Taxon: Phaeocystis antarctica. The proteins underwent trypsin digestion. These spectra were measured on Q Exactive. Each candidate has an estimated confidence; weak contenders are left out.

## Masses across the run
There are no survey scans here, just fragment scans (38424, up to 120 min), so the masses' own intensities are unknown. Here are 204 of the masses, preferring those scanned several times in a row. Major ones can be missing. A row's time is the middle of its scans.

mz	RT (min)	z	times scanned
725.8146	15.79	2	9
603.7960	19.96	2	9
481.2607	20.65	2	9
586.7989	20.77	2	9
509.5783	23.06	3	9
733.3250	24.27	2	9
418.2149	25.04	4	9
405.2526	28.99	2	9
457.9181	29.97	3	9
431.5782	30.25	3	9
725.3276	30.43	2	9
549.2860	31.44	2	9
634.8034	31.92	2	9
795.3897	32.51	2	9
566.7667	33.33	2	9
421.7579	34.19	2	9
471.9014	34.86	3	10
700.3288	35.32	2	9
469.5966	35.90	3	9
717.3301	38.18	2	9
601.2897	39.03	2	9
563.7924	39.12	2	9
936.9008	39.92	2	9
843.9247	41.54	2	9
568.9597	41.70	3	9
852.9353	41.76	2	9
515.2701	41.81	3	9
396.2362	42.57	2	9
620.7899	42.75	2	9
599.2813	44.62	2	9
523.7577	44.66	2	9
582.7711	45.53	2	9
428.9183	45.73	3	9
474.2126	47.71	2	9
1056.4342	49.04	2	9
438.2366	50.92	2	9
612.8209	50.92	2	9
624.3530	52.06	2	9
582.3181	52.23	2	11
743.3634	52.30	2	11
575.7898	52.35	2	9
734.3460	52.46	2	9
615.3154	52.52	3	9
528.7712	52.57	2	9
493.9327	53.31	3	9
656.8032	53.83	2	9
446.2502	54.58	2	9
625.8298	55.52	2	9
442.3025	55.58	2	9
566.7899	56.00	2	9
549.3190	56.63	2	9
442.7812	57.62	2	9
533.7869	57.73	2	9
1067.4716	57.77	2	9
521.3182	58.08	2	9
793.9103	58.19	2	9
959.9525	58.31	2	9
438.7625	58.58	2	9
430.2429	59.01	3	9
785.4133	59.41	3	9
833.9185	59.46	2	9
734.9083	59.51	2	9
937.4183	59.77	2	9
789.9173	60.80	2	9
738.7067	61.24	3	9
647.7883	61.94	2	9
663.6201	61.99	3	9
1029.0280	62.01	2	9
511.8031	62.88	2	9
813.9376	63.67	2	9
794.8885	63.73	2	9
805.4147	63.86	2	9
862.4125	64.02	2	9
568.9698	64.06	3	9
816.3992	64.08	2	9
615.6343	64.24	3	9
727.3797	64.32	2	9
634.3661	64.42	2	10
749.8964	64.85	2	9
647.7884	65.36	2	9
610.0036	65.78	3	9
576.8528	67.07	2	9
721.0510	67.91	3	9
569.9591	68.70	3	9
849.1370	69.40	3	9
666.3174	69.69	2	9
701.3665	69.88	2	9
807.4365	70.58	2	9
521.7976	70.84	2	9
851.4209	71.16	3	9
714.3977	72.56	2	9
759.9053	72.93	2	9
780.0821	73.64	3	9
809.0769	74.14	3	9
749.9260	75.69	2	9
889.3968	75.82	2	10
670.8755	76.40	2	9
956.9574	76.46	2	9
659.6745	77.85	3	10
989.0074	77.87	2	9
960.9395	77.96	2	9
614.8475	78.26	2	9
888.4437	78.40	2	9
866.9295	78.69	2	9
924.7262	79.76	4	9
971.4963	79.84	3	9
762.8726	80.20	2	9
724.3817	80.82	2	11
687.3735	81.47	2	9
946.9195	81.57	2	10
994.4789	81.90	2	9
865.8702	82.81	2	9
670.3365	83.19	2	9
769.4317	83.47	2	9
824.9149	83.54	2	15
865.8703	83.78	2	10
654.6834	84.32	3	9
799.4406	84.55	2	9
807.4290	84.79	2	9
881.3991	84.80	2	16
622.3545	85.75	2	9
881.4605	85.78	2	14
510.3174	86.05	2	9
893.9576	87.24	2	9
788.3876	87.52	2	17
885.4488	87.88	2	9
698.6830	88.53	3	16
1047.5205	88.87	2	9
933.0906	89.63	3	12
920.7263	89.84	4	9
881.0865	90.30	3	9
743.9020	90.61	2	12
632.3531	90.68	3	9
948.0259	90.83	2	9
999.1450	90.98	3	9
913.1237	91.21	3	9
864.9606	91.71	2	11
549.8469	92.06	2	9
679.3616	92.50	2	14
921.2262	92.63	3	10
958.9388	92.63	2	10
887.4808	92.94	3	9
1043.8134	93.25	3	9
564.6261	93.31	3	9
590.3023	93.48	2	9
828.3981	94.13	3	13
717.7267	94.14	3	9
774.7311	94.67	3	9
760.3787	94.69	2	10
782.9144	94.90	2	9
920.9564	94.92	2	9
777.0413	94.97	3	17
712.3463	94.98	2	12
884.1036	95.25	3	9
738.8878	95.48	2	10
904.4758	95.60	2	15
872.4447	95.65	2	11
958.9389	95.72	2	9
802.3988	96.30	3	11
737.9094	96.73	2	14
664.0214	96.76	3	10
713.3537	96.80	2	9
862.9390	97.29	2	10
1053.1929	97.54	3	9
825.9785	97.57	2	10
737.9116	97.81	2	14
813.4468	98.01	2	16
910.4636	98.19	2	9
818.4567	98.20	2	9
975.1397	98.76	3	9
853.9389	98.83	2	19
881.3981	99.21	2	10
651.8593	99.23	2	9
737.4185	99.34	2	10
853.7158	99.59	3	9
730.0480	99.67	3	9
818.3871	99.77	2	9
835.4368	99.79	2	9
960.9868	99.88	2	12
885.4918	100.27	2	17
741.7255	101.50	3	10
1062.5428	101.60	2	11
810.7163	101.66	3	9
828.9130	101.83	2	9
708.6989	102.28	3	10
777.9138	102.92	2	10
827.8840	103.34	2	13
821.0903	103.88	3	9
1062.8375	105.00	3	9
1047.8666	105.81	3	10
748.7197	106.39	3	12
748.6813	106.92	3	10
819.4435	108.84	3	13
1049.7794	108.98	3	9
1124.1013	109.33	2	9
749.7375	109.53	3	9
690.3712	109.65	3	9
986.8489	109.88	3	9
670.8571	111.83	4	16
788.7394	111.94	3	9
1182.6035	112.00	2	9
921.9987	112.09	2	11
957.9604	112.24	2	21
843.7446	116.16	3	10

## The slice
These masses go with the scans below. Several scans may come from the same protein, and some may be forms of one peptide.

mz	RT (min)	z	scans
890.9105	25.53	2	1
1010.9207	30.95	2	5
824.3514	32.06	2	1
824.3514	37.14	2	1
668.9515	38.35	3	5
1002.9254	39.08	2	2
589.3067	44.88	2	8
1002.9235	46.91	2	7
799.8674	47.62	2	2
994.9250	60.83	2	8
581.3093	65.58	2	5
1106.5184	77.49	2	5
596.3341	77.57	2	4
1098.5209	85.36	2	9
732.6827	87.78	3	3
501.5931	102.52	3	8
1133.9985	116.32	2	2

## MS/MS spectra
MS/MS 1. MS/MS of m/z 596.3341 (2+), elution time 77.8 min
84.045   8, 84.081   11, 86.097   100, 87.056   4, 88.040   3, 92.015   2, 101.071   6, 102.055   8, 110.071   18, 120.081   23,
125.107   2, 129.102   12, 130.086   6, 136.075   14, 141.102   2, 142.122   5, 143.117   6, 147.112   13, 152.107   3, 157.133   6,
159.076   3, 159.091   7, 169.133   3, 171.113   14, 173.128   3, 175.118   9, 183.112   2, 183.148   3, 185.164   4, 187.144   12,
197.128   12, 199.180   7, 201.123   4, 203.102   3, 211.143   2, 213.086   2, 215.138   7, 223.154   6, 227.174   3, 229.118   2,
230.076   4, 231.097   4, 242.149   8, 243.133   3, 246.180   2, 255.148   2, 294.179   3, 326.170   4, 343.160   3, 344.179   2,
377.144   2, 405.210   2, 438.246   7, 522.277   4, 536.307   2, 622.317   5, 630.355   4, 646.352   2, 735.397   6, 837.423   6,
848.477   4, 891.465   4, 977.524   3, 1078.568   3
Matches:
1. LTELINDFVK: 0.99
Ion assignments:
84.045   8 E-18 immonium, 84.081   11 K-17 immonium, 86.097   100 L/I immonium, 87.056   4 N immonium, 88.040   3 D immonium, 92.015   2 ?, 101.071   6 ?, 102.055   8 E immonium, 110.071   18 ?, 120.081   23 F immonium,
125.107   2 ?, 129.102   12 y1-18, 130.086   6 y1-17, 136.075   14 ?, 141.102   2 ?, 142.122   5 ?, 143.117   6 ?, 147.112   13 y1, 152.107   3 ?, 157.133   6 ?,
159.076   3 ?, 159.091   7 ?, 169.133   3 ?, 171.113   14 ?, 173.128   3 ?, 175.118   9 ?, 183.112   2 ?, 183.148   3 ?, 185.164   4 ?, 187.144   12 a2,
197.128   12 b2-18, 199.180   7 internal LI-28, 201.123   4 ?, 203.102   3 internal TE-28, 211.143   2 ?, 213.086   2 internal TE-18, 215.138   7 b2, 223.154   6 ?, 227.174   3 internal LI, 229.118   2 ?,
230.076   4 internal ND, 231.097   4 internal TE, 242.149   8 ?, 243.133   3 internal EL, 246.180   2 y2, 255.148   2 ?, 294.179   3 ?, 326.170   4 b3-18, 343.160   3 internal IND, 344.179   2 b3,
377.144   2 internal NDF, 405.210   2 ?, 438.246   7 ?, 522.277   4 ?, 536.307   2 ?, 622.317   5 y5, 630.355   4 ?, 646.352   2 ?, 735.397   6 y6, 837.423   6 ?,
848.477   4 y7, 891.465   4 ?, 977.524   3 y8, 1078.568   3 y9

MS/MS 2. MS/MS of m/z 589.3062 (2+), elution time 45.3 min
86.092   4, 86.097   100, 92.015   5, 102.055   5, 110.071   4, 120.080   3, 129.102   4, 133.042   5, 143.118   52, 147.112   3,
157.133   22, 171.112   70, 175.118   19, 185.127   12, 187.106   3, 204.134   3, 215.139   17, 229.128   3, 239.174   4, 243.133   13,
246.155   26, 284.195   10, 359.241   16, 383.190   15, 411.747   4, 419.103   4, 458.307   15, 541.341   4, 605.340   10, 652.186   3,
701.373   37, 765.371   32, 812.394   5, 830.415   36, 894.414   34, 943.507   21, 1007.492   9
Matches:
1. VALEC[+57.0215]M[+15.9949]VLAR: 0.99
Ion assignments:
86.092   4 ?, 86.097   100 L/I immonium, 92.015   5 ?, 102.055   5 E immonium, 110.071   4 ?, 120.080   3 ?, 129.102   4 ?, 133.042   5 C(cam) immonium, 143.118   52 a2, 147.112   3 ?,
157.133   22 internal AL-28, 171.112   70 b2, 175.118   19 y1, 185.127   12 internal AL, 187.106   3 ?, 204.134   3 ?, 215.139   17 internal LE-28, 229.128   3 y2-17, 239.174   4 ?, 243.133   13 internal LE,
246.155   26 y2, 284.195   10 b3, 359.241   16 y3, 383.190   15 y6^2+, 411.747   4 ?, 419.103   4 ?, 458.307   15 y4, 541.341   4 y5-64, 605.340   10 y5, 652.186   3 ?,
701.373   37 y6-64, 765.371   32 y6, 812.394   5 ?, 830.415   36 y7-64, 894.414   34 y7, 943.507   21 ?, 1007.492   9 y8

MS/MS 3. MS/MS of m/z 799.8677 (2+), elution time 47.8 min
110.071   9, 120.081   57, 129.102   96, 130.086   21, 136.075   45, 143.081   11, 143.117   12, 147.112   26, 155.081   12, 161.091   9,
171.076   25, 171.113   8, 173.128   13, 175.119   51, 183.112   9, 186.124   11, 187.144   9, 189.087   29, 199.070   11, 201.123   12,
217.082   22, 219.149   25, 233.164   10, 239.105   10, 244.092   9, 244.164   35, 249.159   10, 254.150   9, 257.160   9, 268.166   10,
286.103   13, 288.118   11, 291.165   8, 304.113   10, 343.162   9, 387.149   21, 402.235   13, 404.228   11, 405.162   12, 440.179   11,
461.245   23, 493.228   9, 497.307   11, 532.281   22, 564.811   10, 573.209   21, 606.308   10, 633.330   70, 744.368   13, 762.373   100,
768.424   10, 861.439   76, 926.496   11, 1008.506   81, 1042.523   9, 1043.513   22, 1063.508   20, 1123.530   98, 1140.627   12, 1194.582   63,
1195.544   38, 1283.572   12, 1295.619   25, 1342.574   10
Matches:
1. STDTADFVETATANR: 0.99
Ion assignments:
110.071   9 ?, 120.081   57 F immonium, 129.102   96 ?, 130.086   21 ?, 136.075   45 ?, 143.081   11 ?, 143.117   12 ?, 147.112   26 ?, 155.081   12 ?, 161.091   9 a2,
171.076   25 b2-18, 171.113   8 ?, 173.128   13 ?, 175.119   51 y1, 183.112   9 ?, 186.124   11 ?, 187.144   9 ?, 189.087   29 b2, 199.070   11 internal TD-18, 201.123   12 ?,
217.082   22 internal TD, 219.149   25 ?, 233.164   10 ?, 239.105   10 ?, 244.092   9 ?, 244.164   35 ?, 249.159   10 ?, 254.150   9 ?, 257.160   9 ?, 268.166   10 ?,
286.103   13 b3-18, 288.118   11 internal DTA, 291.165   8 ?, 304.113   10 b3, 343.162   9 ?, 387.149   21 b4-18, 402.235   13 ?, 404.228   11 ?, 405.162   12 b4, 440.179   11 ?,
461.245   23 y4, 493.228   9 ?, 497.307   11 ?, 532.281   22 y5, 564.811   10 ?, 573.209   21 b6-18, 606.308   10 ?, 633.330   70 y6, 744.368   13 y7-18, 762.373   100 y7,
768.424   10 ?, 861.439   76 y8, 926.496   11 ?, 1008.506   81 y9, 1042.523   9 ?, 1043.513   22 ?, 1063.508   20 ?, 1123.530   98 y10, 1140.627   12 ?, 1194.582   63 y11,
1195.544   38 ?, 1283.572   12 ?, 1295.619   25 y12, 1342.574   10 ?

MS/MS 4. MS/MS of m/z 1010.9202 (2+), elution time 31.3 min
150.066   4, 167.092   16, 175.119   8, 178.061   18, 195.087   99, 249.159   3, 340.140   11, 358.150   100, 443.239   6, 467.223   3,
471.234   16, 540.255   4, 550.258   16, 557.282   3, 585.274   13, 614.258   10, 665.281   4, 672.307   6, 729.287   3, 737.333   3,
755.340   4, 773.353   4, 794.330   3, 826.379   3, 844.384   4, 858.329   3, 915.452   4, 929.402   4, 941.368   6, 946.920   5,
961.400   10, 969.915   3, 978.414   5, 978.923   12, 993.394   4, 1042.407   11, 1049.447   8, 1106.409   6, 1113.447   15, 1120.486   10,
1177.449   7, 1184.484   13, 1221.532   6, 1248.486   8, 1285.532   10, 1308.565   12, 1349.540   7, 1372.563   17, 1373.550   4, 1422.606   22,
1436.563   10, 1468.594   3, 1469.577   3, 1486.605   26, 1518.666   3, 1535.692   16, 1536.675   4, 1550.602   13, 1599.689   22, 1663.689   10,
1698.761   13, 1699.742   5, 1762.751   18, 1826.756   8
Matches:
1. GHYLNSTAATM[+15.9949]EDM[+15.9949]YER: 0.99
Ion assignments:
150.066   4 ?, 167.092   16 a2, 175.119   8 y1, 178.061   18 ?, 195.087   99 b2, 249.159   3 ?, 340.140   11 b3-18, 358.150   100 b3, 443.239   6 a4, 467.223   3 y3,
471.234   16 b4, 540.255   4 ?, 550.258   16 y4-64, 557.282   3 a5, 585.274   13 b5, 614.258   10 y4, 665.281   4 ?, 672.307   6 b6, 729.287   3 y5, 737.333   3 ?,
755.340   4 b7-18, 773.353   4 b7, 794.330   3 y6-64, 826.379   3 b8-18, 844.384   4 b8, 858.329   3 y6, 915.452   4 ?, 929.402   4 ?, 941.368   6 y7-64, 946.920   5 ?,
961.400   10 ?, 969.915   3 ?, 978.414   5 ?, 978.923   12 p-64^2+, 993.394   4 ?, 1042.407   11 y8-64, 1049.447   8 ?, 1106.409   6 y8, 1113.447   15 y9-64, 1120.486   10 ?,
1177.449   7 y9, 1184.484   13 y10-64, 1221.532   6 ?, 1248.486   8 y10, 1285.532   10 y11-64, 1308.565   12 ?, 1349.540   7 y11, 1372.563   17 y12-64, 1373.550   4 ?, 1422.606   22 ?,
1436.563   10 y12, 1468.594   3 ?, 1469.577   3 ?, 1486.605   26 y13-64, 1518.666   3 ?, 1535.692   16 ?, 1536.675   4 ?, 1550.602   13 y13, 1599.689   22 y14-64, 1663.689   10 y14,
1698.761   13 ?, 1699.742   5 ?, 1762.751   18 y15-64, 1826.756   8 y15

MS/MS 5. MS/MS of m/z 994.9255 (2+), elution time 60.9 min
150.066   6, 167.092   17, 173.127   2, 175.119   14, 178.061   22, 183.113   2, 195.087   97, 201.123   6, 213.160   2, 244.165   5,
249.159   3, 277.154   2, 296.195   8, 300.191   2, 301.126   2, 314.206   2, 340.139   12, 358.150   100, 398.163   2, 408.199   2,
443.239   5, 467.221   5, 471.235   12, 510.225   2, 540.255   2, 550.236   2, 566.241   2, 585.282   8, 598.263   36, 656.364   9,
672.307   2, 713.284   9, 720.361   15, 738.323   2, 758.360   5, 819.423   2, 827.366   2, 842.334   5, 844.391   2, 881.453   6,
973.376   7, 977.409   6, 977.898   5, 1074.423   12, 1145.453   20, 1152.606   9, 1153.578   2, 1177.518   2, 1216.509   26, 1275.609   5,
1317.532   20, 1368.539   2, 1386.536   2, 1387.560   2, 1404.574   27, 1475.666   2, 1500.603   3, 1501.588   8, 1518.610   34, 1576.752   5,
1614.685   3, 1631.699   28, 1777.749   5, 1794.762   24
Against scan 4, the neutral mass is about 31.99 Da lighter. The peaks in common include scan 4's b2, b3, b4, b5, b6, b8, y1 and y3. Shifted by that mass: scan 4's y8 to 1074.42, y9 to 1145.45, y10 to 1216.51, y11 to 1317.53, y12 to 1404.57.
Matches:
1. GHYLNSTAATMEDMYER: 0.99
Ion assignments:
150.066   6 ?, 167.092   17 a2, 173.127   2 ?, 175.119   14 y1, 178.061   22 ?, 183.113   2 ?, 195.087   97 b2, 201.123   6 ?, 213.160   2 ?, 244.165   5 ?,
249.159   3 internal YL-28, 277.154   2 internal YL, 296.195   8 ?, 300.191   2 ?, 301.126   2 internal HY, 314.206   2 ?, 340.139   12 b3-18, 358.150   100 b3, 398.163   2 ?, 408.199   2 ?,
443.239   5 a4, 467.221   5 y3, 471.235   12 b4, 510.225   2 ?, 540.255   2 ?, 550.236   2 ?, 566.241   2 ?, 585.282   8 b5, 598.263   36 y4, 656.364   9 ?,
672.307   2 b6, 713.284   9 y5, 720.361   15 ?, 738.323   2 ?, 758.360   5 ?, 819.423   2 ?, 827.366   2 b8-17, 842.334   5 y6, 844.391   2 b8, 881.453   6 ?,
973.376   7 y7, 977.409   6 ?, 977.898   5 ?, 1074.423   12 y8, 1145.453   20 y9, 1152.606   9 ?, 1153.578   2 ?, 1177.518   2 ?, 1216.509   26 y10, 1275.609   5 ?,
1317.532   20 y11, 1368.539   2 ?, 1386.536   2 ?, 1387.560   2 y12-17, 1404.574   27 y12, 1475.666   2 ?, 1500.603   3 y13-18, 1501.588   8 y13-17, 1518.610   34 y13, 1576.752   5 ?,
1614.685   3 y14-17, 1631.699   28 y14, 1777.749   5 y15-17, 1794.762   24 y15

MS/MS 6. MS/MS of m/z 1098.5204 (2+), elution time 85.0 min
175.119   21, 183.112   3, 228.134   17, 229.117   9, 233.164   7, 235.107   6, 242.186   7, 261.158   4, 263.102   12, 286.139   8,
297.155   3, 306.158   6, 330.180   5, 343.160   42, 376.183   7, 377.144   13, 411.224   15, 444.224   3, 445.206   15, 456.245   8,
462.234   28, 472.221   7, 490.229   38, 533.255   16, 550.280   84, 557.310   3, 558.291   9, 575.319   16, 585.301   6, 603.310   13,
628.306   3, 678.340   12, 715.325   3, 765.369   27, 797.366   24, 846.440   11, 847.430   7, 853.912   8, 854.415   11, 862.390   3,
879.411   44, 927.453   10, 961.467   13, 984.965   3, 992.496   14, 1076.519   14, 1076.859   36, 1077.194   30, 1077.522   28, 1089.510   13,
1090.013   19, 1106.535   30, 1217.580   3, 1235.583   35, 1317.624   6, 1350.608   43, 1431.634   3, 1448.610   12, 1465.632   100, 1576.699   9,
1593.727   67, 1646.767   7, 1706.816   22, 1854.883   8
Matches:
1. GGLDFLKDDENINSQPFMR: 0.99
Ion assignments:
175.119   21 y1, 183.112   3 ?, 228.134   17 b3, 229.117   9 internal LD, 233.164   7 internal FL-28, 235.107   6 internal DF-28, 242.186   7 internal LK, 261.158   4 internal FL, 263.102   12 internal DF, 286.139   8 internal GLD,
297.155   3 ?, 306.158   6 y2, 330.180   5 ?, 343.160   42 b4, 376.183   7 internal LDF, 377.144   13 ?, 411.224   15 ?, 444.224   3 ?, 445.206   15 ?, 456.245   8 ?,
462.234   28 a5, 472.221   7 b5-18, 490.229   38 b5, 533.255   16 y4-17, 550.280   84 y4, 557.310   3 ?, 558.291   9 ?, 575.319   16 a6, 585.301   6 b6-18, 603.310   13 b6,
628.306   3 ?, 678.340   12 y5, 715.325   3 ?, 765.369   27 y6, 797.366   24 y13^2+, 846.440   11 b8, 847.430   7 ?, 853.912   8 y14^2+, 854.415   11 y14^2+ 13C, 862.390   3 y7-17,
879.411   44 y7, 927.453   10 y15^2+, 961.467   13 b9, 984.965   3 y16^2+, 992.496   14 y8, 1076.519   14 ?, 1076.859   36 ?, 1077.194   30 ?, 1077.522   28 ?, 1089.510   13 p-18^2+,
1090.013   19 p-17^2+, 1106.535   30 y9, 1217.580   3 y10-18, 1235.583   35 y10, 1317.624   6 b12, 1350.608   43 y11, 1431.634   3 ?, 1448.610   12 y12-17, 1465.632   100 y12, 1576.699   9 y13-17,
1593.727   67 y13, 1646.767   7 b15, 1706.816   22 y14, 1854.883   8 ?

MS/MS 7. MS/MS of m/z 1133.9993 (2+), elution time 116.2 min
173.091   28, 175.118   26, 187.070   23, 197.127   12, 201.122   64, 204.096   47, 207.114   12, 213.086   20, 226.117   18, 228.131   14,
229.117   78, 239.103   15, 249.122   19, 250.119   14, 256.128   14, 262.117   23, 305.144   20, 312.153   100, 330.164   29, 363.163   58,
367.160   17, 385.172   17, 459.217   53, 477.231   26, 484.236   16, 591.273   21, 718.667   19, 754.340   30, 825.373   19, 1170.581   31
Matches:
1. DITFNYASTDTADFVETATAN: 0.90
Ion assignments:
173.091   28 internal TA, 175.118   26 ?, 187.070   23 y2-17, 197.127   12 ?, 201.122   64 a2, 204.096   47 y2, 207.114   12 ?, 213.086   20 ?, 226.117   18 ?, 228.131   14 ?,
229.117   78 b2, 239.103   15 ?, 249.122   19 internal TF, 250.119   14 ?, 256.128   14 ?, 262.117   23 internal FN, 305.144   20 y3, 312.153   100 b3-18, 330.164   29 b3, 363.163   58 internal TFN,
367.160   17 ?, 385.172   17 ?, 459.217   53 b4-18, 477.231   26 b4, 484.236   16 ?, 591.273   21 b5, 718.667   19 ?, 754.340   30 b6, 825.373   19 b7, 1170.581   31 ?

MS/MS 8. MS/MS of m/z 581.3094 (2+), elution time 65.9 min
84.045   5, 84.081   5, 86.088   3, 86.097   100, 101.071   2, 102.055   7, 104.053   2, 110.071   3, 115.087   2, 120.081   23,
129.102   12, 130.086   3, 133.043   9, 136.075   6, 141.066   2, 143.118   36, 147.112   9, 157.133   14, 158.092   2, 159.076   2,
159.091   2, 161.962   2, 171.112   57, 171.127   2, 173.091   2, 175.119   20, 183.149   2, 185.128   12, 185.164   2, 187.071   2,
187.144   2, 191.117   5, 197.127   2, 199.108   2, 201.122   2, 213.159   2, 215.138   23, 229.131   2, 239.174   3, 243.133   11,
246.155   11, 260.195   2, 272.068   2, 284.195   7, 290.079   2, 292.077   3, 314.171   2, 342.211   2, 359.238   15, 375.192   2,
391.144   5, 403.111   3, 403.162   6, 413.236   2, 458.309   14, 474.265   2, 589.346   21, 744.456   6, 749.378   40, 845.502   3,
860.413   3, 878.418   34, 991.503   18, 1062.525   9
Against scan 2, the neutral mass is about 15.99 Da lighter. The peaks in common include scan 2's b2, b3, y1, y2, y3 and y4. Shifted by that mass, divided by the ion's charge: scan 2's y5 to 589.35, y6 to 749.38, y6^2+ to 375.19, y7 to 878.42, y8 to 991.50.
Matches:
1. VALEC[+57.0215]MVLAR: 0.99
Ion assignments:
84.045   5 E-18 immonium, 84.081   5 ?, 86.088   3 ?, 86.097   100 L/I immonium, 101.071   2 ?, 102.055   7 E immonium, 104.053   2 M immonium, 110.071   3 ?, 115.087   2 ?, 120.081   23 ?,
129.102   12 ?, 130.086   3 ?, 133.043   9 C(cam) immonium, 136.075   6 ?, 141.066   2 ?, 143.118   36 a2, 147.112   9 ?, 157.133   14 internal AL-28, 158.092   2 y1-17, 159.076   2 ?,
159.091   2 ?, 161.962   2 ?, 171.112   57 b2, 171.127   2 ?, 173.091   2 ?, 175.119   20 y1, 183.149   2 ?, 185.128   12 internal AL, 185.164   2 internal VL-28, 187.071   2 ?,
187.144   2 ?, 191.117   5 ?, 197.127   2 ?, 199.108   2 ?, 201.122   2 ?, 213.159   2 internal VL, 215.138   23 internal LE-28, 229.131   2 y2-17, 239.174   3 ?, 243.133   11 internal LE,
246.155   11 y2, 260.195   2 ?, 272.068   2 internal EC[+57.0215]-18, 284.195   7 b3, 290.079   2 internal EC[+57.0215], 292.077   3 internal C[+57.0215]M, 314.171   2 internal ALE, 342.211   2 y3-17, 359.238   15 y3, 375.192   2 y6^2+,
391.144   5 internal C[+57.0215]MV, 403.111   3 ?, 403.162   6 internal LEC[+57.0215], 413.236   2 b4, 458.309   14 y4, 474.265   2 ?, 589.346   21 y5, 744.456   6 ?, 749.378   40 y6, 845.502   3 ?,
860.413   3 y7-18, 878.418   34 y7, 991.503   18 y8, 1062.525   9 ?

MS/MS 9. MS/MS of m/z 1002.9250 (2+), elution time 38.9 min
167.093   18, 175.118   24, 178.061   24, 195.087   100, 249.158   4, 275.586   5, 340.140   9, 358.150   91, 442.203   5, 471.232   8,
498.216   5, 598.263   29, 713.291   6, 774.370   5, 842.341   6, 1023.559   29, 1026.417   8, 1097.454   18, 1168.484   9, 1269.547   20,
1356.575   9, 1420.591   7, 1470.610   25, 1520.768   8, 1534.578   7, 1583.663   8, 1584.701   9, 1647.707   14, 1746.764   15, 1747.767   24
Against scan 4, the neutral mass is about 15.99 Da lighter. The peaks in common include that scan's b2, b3, b4 and y1. Moved by the same mass: that scan's y4 to 598.26, y5 to 713.29, y6 to 842.34, y14 to 1647.71.
Matches:
1. GHYLNSTAATM[+15.9949]EDMYER: 0.99
Ion assignments:
167.093   18 a2, 175.118   24 y1, 178.061   24 ?, 195.087   100 b2, 249.158   4 ?, 275.586   5 ?, 340.140   9 b3-18, 358.150   91 b3, 442.203   5 ?, 471.232   8 b4,
498.216   5 ?, 598.263   29 y4, 713.291   6 y5, 774.370   5 ?, 842.341   6 y6, 1023.559   29 ?, 1026.417   8 y8-64, 1097.454   18 y9-64, 1168.484   9 y10-64, 1269.547   20 ?,
1356.575   9 y12-64, 1420.591   7 ?, 1470.610   25 y13-64, 1520.768   8 ?, 1534.578   7 ?, 1583.663   8 ?, 1584.701   9 ?, 1647.707   14 y14, 1746.764   15 y15-64, 1747.767   24 y15-64 13C

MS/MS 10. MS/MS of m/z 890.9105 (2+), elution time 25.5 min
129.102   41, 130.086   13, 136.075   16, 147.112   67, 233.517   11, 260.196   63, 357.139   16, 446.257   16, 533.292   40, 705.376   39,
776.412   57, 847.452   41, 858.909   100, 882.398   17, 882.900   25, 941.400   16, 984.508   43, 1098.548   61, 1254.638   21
Matches:
1. YSM[+15.9949]EGVNHAAATSGEIK: 0.99
Ion assignments:
129.102   41 y1-18, 130.086   13 y1-17, 136.075   16 Y immonium, 147.112   67 y1, 233.517   11 ?, 260.196   63 y2, 357.139   16 ?, 446.257   16 y4, 533.292   40 y5, 705.376   39 y7,
776.412   57 y8, 847.452   41 y9, 858.909   100 p-64^2+, 882.398   17 p-17^2+, 882.900   25 p-17^2+ 13C, 941.400   16 ?, 984.508   43 y10, 1098.548   61 y11, 1254.638   21 y13

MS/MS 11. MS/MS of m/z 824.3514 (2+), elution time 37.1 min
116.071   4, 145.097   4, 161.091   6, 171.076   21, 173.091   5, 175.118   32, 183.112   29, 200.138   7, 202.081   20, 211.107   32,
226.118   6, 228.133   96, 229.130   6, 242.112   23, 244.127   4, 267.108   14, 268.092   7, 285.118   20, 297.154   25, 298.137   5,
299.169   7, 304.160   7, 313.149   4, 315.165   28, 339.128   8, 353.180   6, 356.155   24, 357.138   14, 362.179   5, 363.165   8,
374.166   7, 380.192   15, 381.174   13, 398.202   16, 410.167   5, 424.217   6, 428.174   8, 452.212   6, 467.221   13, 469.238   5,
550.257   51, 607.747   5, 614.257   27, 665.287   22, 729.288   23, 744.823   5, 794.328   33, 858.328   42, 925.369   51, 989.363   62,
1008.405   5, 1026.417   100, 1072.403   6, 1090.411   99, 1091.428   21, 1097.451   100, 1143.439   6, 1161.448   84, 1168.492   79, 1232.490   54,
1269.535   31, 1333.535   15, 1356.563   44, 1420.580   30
Compared with scan 4, this peptide measures about 373.14 Da lighter. Recurring here: that scan's y1, y3, y4, y5 and y6.
Matches:
1. LNSTAATMEDM[+15.9949]YER: 0.99
Ion assignments:
116.071   4 ?, 145.097   4 internal TA-28, 161.091   6 ?, 171.076   21 ?, 173.091   5 internal TA, 175.118   32 y1, 183.112   29 ?, 200.138   7 a2, 202.081   20 internal NS, 211.107   32 b2-17,
226.118   6 internal TAA-18, 228.133   96 b2, 229.130   6 ?, 242.112   23 ?, 244.127   4 internal TAA, 267.108   14 ?, 268.092   7 ?, 285.118   20 ?, 297.154   25 b3-18, 298.137   5 b3-17,
299.169   7 ?, 304.160   7 y2, 313.149   4 ?, 315.165   28 b3, 339.128   8 ?, 353.180   6 ?, 356.155   24 ?, 357.138   14 ?, 362.179   5 ?, 363.165   8 ?,
374.166   7 internal NSTA, 380.192   15 ?, 381.174   13 ?, 398.202   16 b4-18, 410.167   5 ?, 424.217   6 ?, 428.174   8 ?, 452.212   6 ?, 467.221   13 y3, 469.238   5 b5-18,
550.257   51 y4-64, 607.747   5 y10-18^2+, 614.257   27 y4, 665.287   22 y5-64, 729.288   23 y5, 744.823   5 ?, 794.328   33 y6-64, 858.328   42 y6, 925.369   51 y7-64, 989.363   62 y7,
1008.405   5 ?, 1026.417   100 y8-64, 1072.403   6 y8-18, 1090.411   99 y8, 1091.428   21 ?, 1097.451   100 y9-64, 1143.439   6 y9-18, 1161.448   84 y9, 1168.492   79 y10-64, 1232.490   54 y10,
1269.535   31 y11-64, 1333.535   15 y11, 1356.563   44 y12-64, 1420.580   30 y12

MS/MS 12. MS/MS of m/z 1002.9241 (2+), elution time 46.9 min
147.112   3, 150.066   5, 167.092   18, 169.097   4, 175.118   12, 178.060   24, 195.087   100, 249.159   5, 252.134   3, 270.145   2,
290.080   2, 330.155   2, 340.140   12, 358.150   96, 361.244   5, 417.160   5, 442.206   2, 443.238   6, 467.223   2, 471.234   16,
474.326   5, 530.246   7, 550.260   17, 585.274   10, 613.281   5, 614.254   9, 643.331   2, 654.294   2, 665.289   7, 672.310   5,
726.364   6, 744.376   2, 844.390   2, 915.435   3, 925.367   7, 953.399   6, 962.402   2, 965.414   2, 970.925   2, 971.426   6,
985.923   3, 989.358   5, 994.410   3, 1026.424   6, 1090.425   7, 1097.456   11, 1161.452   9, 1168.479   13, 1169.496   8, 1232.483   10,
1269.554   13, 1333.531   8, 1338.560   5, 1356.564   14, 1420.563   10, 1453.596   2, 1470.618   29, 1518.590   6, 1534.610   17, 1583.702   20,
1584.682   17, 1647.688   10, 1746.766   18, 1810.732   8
Same precursor as scan 9, but 8 min later. A modification may sit on another residue here, which would move the fragments between the two sites. Recurring here: scan 9's b2, b3, b4, y1 and y14.
Matches:
1. GHYLNSTAATMEDM[+15.9949]YER: 0.95
Ion assignments:
147.112   3 ?, 150.066   5 ?, 167.092   18 a2, 169.097   4 ?, 175.118   12 y1, 178.060   24 ?, 195.087   100 b2, 249.159   5 ?, 252.134   3 ?, 270.145   2 ?,
290.080   2 ?, 330.155   2 a3, 340.140   12 b3-18, 358.150   96 b3, 361.244   5 ?, 417.160   5 ?, 442.206   2 ?, 443.238   6 a4, 467.223   2 y3, 471.234   16 b4,
474.326   5 ?, 530.246   7 ?, 550.260   17 y4-64, 585.274   10 b5, 613.281   5 ?, 614.254   9 y4, 643.331   2 ?, 654.294   2 b6-18, 665.289   7 y5-64, 672.310   5 b6,
726.364   6 ?, 744.376   2 ?, 844.390   2 b8, 915.435   3 b9, 925.367   7 y7-64, 953.399   6 ?, 962.402   2 ?, 965.414   2 y16-18^2+, 970.925   2 p-64^2+, 971.426   6 ?,
985.923   3 ?, 989.358   5 y7, 994.410   3 p-17^2+, 1026.424   6 ?, 1090.425   7 y8, 1097.456   11 y9-64, 1161.452   9 y9, 1168.479   13 ?, 1169.496   8 ?, 1232.483   10 y10,
1269.554   13 ?, 1333.531   8 y11, 1338.560   5 ?, 1356.564   14 y12-64, 1420.563   10 y12, 1453.596   2 ?, 1470.618   29 y13-64, 1518.590   6 ?, 1534.610   17 y13, 1583.702   20 y14-64,
1584.682   17 ?, 1647.688   10 y14, 1746.766   18 y15-64, 1810.732   8 y15

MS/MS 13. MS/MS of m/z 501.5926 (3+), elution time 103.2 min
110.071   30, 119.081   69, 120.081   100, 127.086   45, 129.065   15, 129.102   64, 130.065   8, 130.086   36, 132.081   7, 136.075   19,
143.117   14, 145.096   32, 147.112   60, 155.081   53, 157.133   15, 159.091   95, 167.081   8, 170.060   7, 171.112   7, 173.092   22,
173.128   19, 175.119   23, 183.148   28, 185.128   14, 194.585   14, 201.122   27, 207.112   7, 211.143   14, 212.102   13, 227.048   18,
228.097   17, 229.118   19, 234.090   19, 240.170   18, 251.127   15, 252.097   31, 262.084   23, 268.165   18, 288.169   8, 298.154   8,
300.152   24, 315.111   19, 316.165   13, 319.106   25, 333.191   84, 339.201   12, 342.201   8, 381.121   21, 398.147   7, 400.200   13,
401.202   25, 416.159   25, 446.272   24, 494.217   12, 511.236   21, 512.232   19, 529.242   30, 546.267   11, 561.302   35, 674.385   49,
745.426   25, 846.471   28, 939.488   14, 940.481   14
Matches:
1. TC[+57.0215]GPLQTALDLWK: 0.99
Ion assignments:
110.071   30 ?, 119.081   69 ?, 120.081   100 ?, 127.086   45 ?, 129.065   15 ?, 129.102   64 y1-18, 130.065   8 ?, 130.086   36 y1-17, 132.081   7 ?, 136.075   19 ?,
143.117   14 ?, 145.096   32 ?, 147.112   60 y1, 155.081   53 ?, 157.133   15 ?, 159.091   95 W immonium, 167.081   8 ?, 170.060   7 ?, 171.112   7 ?, 173.092   22 ?,
173.128   19 ?, 175.119   23 ?, 183.148   28 ?, 185.128   14 ?, 194.585   14 ?, 201.122   27 ?, 207.112   7 ?, 211.143   14 ?, 212.102   13 ?, 227.048   18 ?,
228.097   17 ?, 229.118   19 ?, 234.090   19 a2, 240.170   18 ?, 251.127   15 ?, 252.097   31 ?, 262.084   23 b2, 268.165   18 internal GPL, 288.169   8 ?, 298.154   8 ?,
300.152   24 ?, 315.111   19 internal C[+57.0215]GP, 316.165   13 y2-17, 319.106   25 b3, 333.191   84 y2, 339.201   12 internal PLQ, 342.201   8 internal LDL, 381.121   21 ?, 398.147   7 b4-18, 400.200   13 ?,
401.202   25 internal TALD, 416.159   25 b4, 446.272   24 y3, 494.217   12 ?, 511.236   21 b5-18, 512.232   19 ?, 529.242   30 b5, 546.267   11 ?, 561.302   35 y4, 674.385   49 y5,
745.426   25 y6, 846.471   28 y7, 939.488   14 ?, 940.481   14 ?

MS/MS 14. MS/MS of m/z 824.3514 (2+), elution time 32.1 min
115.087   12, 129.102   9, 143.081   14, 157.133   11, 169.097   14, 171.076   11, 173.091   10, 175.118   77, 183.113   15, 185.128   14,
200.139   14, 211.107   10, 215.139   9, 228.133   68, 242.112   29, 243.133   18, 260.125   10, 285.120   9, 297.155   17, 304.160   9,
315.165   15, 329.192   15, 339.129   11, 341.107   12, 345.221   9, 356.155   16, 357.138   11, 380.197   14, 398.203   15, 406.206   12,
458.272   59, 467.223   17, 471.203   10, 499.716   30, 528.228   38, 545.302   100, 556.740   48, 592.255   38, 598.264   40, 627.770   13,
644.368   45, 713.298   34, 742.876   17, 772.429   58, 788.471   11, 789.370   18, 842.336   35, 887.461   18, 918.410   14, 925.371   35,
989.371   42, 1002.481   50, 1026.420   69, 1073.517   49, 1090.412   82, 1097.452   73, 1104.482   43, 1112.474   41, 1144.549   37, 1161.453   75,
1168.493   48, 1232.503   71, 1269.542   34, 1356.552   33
The same precursor as scan 11, but 5 min earlier. A modification may sit on another residue here, which would move the fragments between the two sites. Shared peaks include that scan's b3, y1, y2, y3, y7, y8, y9 and y10.
Matches:
1. LNSTAATM[+15.9949]EDMYER: 0.99
Ion assignments:
115.087   12 ?, 129.102   9 ?, 143.081   14 ?, 157.133   11 ?, 169.097   14 ?, 171.076   11 ?, 173.091   10 ?, 175.118   77 y1, 183.113   15 ?, 185.128   14 ?,
200.139   14 a2, 211.107   10 b2-17, 215.139   9 ?, 228.133   68 b2, 242.112   29 internal STA-18, 243.133   18 ?, 260.125   10 internal STA, 285.120   9 ?, 297.155   17 b3-18, 304.160   9 y2,
315.165   15 b3, 329.192   15 ?, 339.129   11 ?, 341.107   12 ?, 345.221   9 ?, 356.155   16 ?, 357.138   11 ?, 380.197   14 ?, 398.203   15 b4-18, 406.206   12 ?,
458.272   59 ?, 467.223   17 y3, 471.203   10 ?, 499.716   30 ?, 528.228   38 ?, 545.302   100 ?, 556.740   48 ?, 592.255   38 ?, 598.264   40 y4, 627.770   13 ?,
644.368   45 ?, 713.298   34 y5, 742.876   17 ?, 772.429   58 ?, 788.471   11 ?, 789.370   18 ?, 842.336   35 y6, 887.461   18 ?, 918.410   14 ?, 925.371   35 y7-64,
989.371   42 y7, 1002.481   50 ?, 1026.420   69 y8-64, 1073.517   49 ?, 1090.412   82 y8, 1097.452   73 y9-64, 1104.482   43 ?, 1112.474   41 ?, 1144.549   37 ?, 1161.453   75 y9,
1168.493   48 y10-64, 1232.503   71 y10, 1269.542   34 y11-64, 1356.552   33 ?

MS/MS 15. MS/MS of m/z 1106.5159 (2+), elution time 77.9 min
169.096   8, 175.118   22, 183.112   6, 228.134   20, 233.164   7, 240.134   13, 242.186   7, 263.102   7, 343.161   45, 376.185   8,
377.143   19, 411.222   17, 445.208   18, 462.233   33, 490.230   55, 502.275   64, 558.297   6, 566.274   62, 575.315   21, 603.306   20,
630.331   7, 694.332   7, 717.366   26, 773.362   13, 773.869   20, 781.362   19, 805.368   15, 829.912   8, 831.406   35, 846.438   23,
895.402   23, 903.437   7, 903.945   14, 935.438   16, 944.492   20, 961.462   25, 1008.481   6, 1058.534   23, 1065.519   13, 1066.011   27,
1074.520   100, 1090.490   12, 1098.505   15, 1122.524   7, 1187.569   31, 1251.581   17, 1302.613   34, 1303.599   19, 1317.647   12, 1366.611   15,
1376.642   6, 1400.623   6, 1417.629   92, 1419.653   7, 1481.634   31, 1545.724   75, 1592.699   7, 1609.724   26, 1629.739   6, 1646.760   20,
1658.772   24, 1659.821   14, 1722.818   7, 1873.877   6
Against scan 6, the neutral mass is about 15.99 Da heavier. Recurring here: scan 6's b4, b5, b6, b8, b9, b12, b15 and y1. Moved by the same mass: scan 6's y4 to 566.27, y5 to 694.33, y6 to 781.36, y7 to 895.40, y8 to 1008.48.
Matches:
1. GGLDFLKDDENINSQPFM[+15.9949]R: 0.99
Ion assignments:
169.096   8 ?, 175.118   22 y1, 183.112   6 ?, 228.134   20 b3, 233.164   7 ?, 240.134   13 ?, 242.186   7 ?, 263.102   7 ?, 343.161   45 b4, 376.185   8 internal LDF,
377.143   19 ?, 411.222   17 ?, 445.208   18 ?, 462.233   33 a5, 490.230   55 b5, 502.275   64 y4-64, 558.297   6 ?, 566.274   62 y4, 575.315   21 a6, 603.306   20 b6,
630.331   7 y5-64, 694.332   7 y5, 717.366   26 y6-64, 773.362   13 y13-64^2+, 773.869   20 y13-64^2+ 13C, 781.362   19 y6, 805.368   15 y13^2+, 829.912   8 ?, 831.406   35 y7-64, 846.438   23 b8,
895.402   23 y7, 903.437   7 y15-64^2+, 903.945   14 y15-64^2+ 13C, 935.438   16 y15^2+, 944.492   20 y8-64, 961.462   25 b9, 1008.481   6 y8, 1058.534   23 y9-64, 1065.519   13 ?, 1066.011   27 ?,
1074.520   100 p-64^2+, 1090.490   12 b10, 1098.505   15 ?, 1122.524   7 y9, 1187.569   31 ?, 1251.581   17 y10, 1302.613   34 y11-64, 1303.599   19 ?, 1317.647   12 b12, 1366.611   15 y11,
1376.642   6 ?, 1400.623   6 ?, 1417.629   92 y12-64, 1419.653   7 ?, 1481.634   31 y12, 1545.724   75 y13-64, 1592.699   7 y13-17, 1609.724   26 y13, 1629.739   6 b15-17, 1646.760   20 b15,
1658.772   24 ?, 1659.821   14 ?, 1722.818   7 y14, 1873.877   6 b17-17

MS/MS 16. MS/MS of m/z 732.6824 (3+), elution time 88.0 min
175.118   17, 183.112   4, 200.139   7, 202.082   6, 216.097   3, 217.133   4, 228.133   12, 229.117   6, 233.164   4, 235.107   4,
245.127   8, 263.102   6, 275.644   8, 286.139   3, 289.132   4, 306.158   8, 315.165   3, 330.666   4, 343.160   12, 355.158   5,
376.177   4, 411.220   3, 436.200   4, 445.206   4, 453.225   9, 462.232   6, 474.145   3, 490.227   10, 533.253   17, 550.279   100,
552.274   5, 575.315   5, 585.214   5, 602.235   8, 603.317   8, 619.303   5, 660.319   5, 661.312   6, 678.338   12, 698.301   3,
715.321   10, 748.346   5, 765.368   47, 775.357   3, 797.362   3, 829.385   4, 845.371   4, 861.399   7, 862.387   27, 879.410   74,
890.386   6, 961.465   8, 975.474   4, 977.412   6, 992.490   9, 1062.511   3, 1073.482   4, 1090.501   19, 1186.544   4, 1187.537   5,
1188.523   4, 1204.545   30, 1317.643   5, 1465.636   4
The same neutral mass as scan 6, in a different charge state, but 3 min later. Recurring here: that scan's y2, y4, y5, y6, y7, y8, y12 and y13^2+.
Matches:
1. GGLDFLKDDENINSQPFMR: 0.99
Ion assignments:
175.118   17 y1, 183.112   4 ?, 200.139   7 a3, 202.082   6 internal NS, 216.097   3 internal SQ, 217.133   4 internal PF-28, 228.133   12 b3, 229.117   6 internal LD, 233.164   4 ?, 235.107   4 internal DF-28,
245.127   8 internal PF, 263.102   6 internal DF, 275.644   8 y4^2+, 286.139   3 internal GLD, 289.132   4 y2-17, 306.158   8 y2, 315.165   3 a4, 330.666   4 ?, 343.160   12 b4, 355.158   5 ?,
376.177   4 ?, 411.220   3 ?, 436.200   4 y3-17, 445.206   4 ?, 453.225   9 y3, 462.232   6 a5, 474.145   3 internal DDEN, 490.227   10 b5, 533.253   17 y4-17, 550.279   100 y4,
552.274   5 ?, 575.315   5 a6, 585.214   5 ?, 602.235   8 ?, 603.317   8 b6, 619.303   5 ?, 660.319   5 ?, 661.312   6 y5-17, 678.338   12 y5, 698.301   3 ?,
715.321   10 ?, 748.346   5 y6-17, 765.368   47 y6, 775.357   3 ?, 797.362   3 y13^2+, 829.385   4 ?, 845.371   4 ?, 861.399   7 y7-18, 862.387   27 y7-17, 879.410   74 y7,
890.386   6 ?, 961.465   8 b9, 975.474   4 y8-17, 977.412   6 ?, 992.490   9 y8, 1062.511   3 a10, 1073.482   4 b10-17, 1090.501   19 b10, 1186.544   4 b11-18, 1187.537   5 b11-18 13C,
1188.523   4 ?, 1204.545   30 b11, 1317.643   5 b12, 1465.636   4 y12

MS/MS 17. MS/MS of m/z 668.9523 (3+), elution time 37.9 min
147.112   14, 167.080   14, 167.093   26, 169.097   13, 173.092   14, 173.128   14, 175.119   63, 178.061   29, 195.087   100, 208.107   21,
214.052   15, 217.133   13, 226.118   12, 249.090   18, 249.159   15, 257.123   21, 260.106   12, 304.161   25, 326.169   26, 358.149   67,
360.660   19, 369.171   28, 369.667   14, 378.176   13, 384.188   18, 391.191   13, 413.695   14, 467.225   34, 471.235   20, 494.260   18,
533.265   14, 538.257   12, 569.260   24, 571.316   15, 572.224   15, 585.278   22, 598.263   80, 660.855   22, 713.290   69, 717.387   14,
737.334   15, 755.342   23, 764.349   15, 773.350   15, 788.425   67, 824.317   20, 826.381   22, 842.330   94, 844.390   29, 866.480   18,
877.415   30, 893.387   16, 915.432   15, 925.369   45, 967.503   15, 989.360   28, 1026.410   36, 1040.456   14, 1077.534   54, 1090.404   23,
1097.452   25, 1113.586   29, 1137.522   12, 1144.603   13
The same neutral mass as scan 9, at another charge. The peaks in common include scan 9's b2, b3, b4, y1, y4, y5 and y6.
Matches:
1. GHYLNSTAATM[+15.9949]EDMYER: 0.99
Ion assignments:
147.112   14 ?, 167.080   14 ?, 167.093   26 a2, 169.097   13 ?, 173.092   14 internal TA, 173.128   14 ?, 175.119   63 y1, 178.061   29 ?, 195.087   100 b2, 208.107   21 ?,
214.052   15 ?, 217.133   13 ?, 226.118   12 ?, 249.090   18 internal TM[+15.9949], 249.159   15 ?, 257.123   21 ?, 260.106   12 ?, 304.161   25 y2, 326.169   26 ?, 358.149   67 b3,
360.660   19 ?, 369.171   28 ?, 369.667   14 ?, 378.176   13 b7-18^2+, 384.188   18 ?, 391.191   13 ?, 413.695   14 b8-18^2+, 467.225   34 y3, 471.235   20 b4, 494.260   18 ?,
533.265   14 ?, 538.257   12 ?, 569.260   24 ?, 571.316   15 ?, 572.224   15 y9-18^2+, 585.278   22 b5, 598.263   80 y4, 660.855   22 ?, 713.290   69 y5, 717.387   14 ?,
737.334   15 ?, 755.342   23 b7-18, 764.349   15 ?, 773.350   15 b7, 788.425   67 ?, 824.317   20 y6-18, 826.381   22 b8-18, 842.330   94 y6, 844.390   29 b8, 866.480   18 ?,
877.415   30 ?, 893.387   16 ?, 915.432   15 b9, 925.369   45 y7-64, 967.503   15 ?, 989.360   28 y7, 1026.410   36 ?, 1040.456   14 ?, 1077.534   54 ?, 1090.404   23 y8,
1097.452   25 y9-64, 1113.586   29 ?, 1137.522   12 ?, 1144.603   13 ?

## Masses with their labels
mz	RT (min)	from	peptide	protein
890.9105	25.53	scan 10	YSM[+15.9949]EGVNHAAATSGEIK	rbcL
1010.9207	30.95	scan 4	GHYLNSTAATM[+15.9949]EDM[+15.9949]YER	rbcL
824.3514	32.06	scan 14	LNSTAATM[+15.9949]EDMYER	rbcL
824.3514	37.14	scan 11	LNSTAATMEDM[+15.9949]YER	rbcL
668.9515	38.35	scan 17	GHYLNSTAATM[+15.9949]EDMYER	rbcL
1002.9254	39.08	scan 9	GHYLNSTAATM[+15.9949]EDMYER	rbcL
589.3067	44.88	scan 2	VALEC[+57.0215]M[+15.9949]VLAR	rbcL
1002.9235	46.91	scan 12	GHYLNSTAATMEDM[+15.9949]YER	rbcL
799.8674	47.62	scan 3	STDTADFVETATANR	rbcL
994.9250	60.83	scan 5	GHYLNSTAATMEDMYER	rbcL
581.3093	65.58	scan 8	VALEC[+57.0215]MVLAR	rbcL
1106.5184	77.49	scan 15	GGLDFLKDDENINSQPFM[+15.9949]R	rbcL
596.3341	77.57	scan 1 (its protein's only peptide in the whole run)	LTELINDFVK	Uncharacterized protein (A0A7S0HM44) (rests on one peptide)
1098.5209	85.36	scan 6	GGLDFLKDDENINSQPFMR	rbcL
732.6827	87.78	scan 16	GGLDFLKDDENINSQPFMR	rbcL
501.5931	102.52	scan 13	TC[+57.0215]GPLQTALDLWK	rbcL
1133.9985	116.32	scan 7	DITFNYASTDTADFVETATAN	rbcL

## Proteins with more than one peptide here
- Scans 2, 3, 4, 5, 6, 7, 8, 9, 10, 11, 12, 13, 14, 15, 16 and 17: 8 peptides of Ribulose bisphosphate carboxylase large chain (rbcL, G9FID8). These scans cover residues 199-217, 224-257, 425-434 and 454-488 of its 488 residues.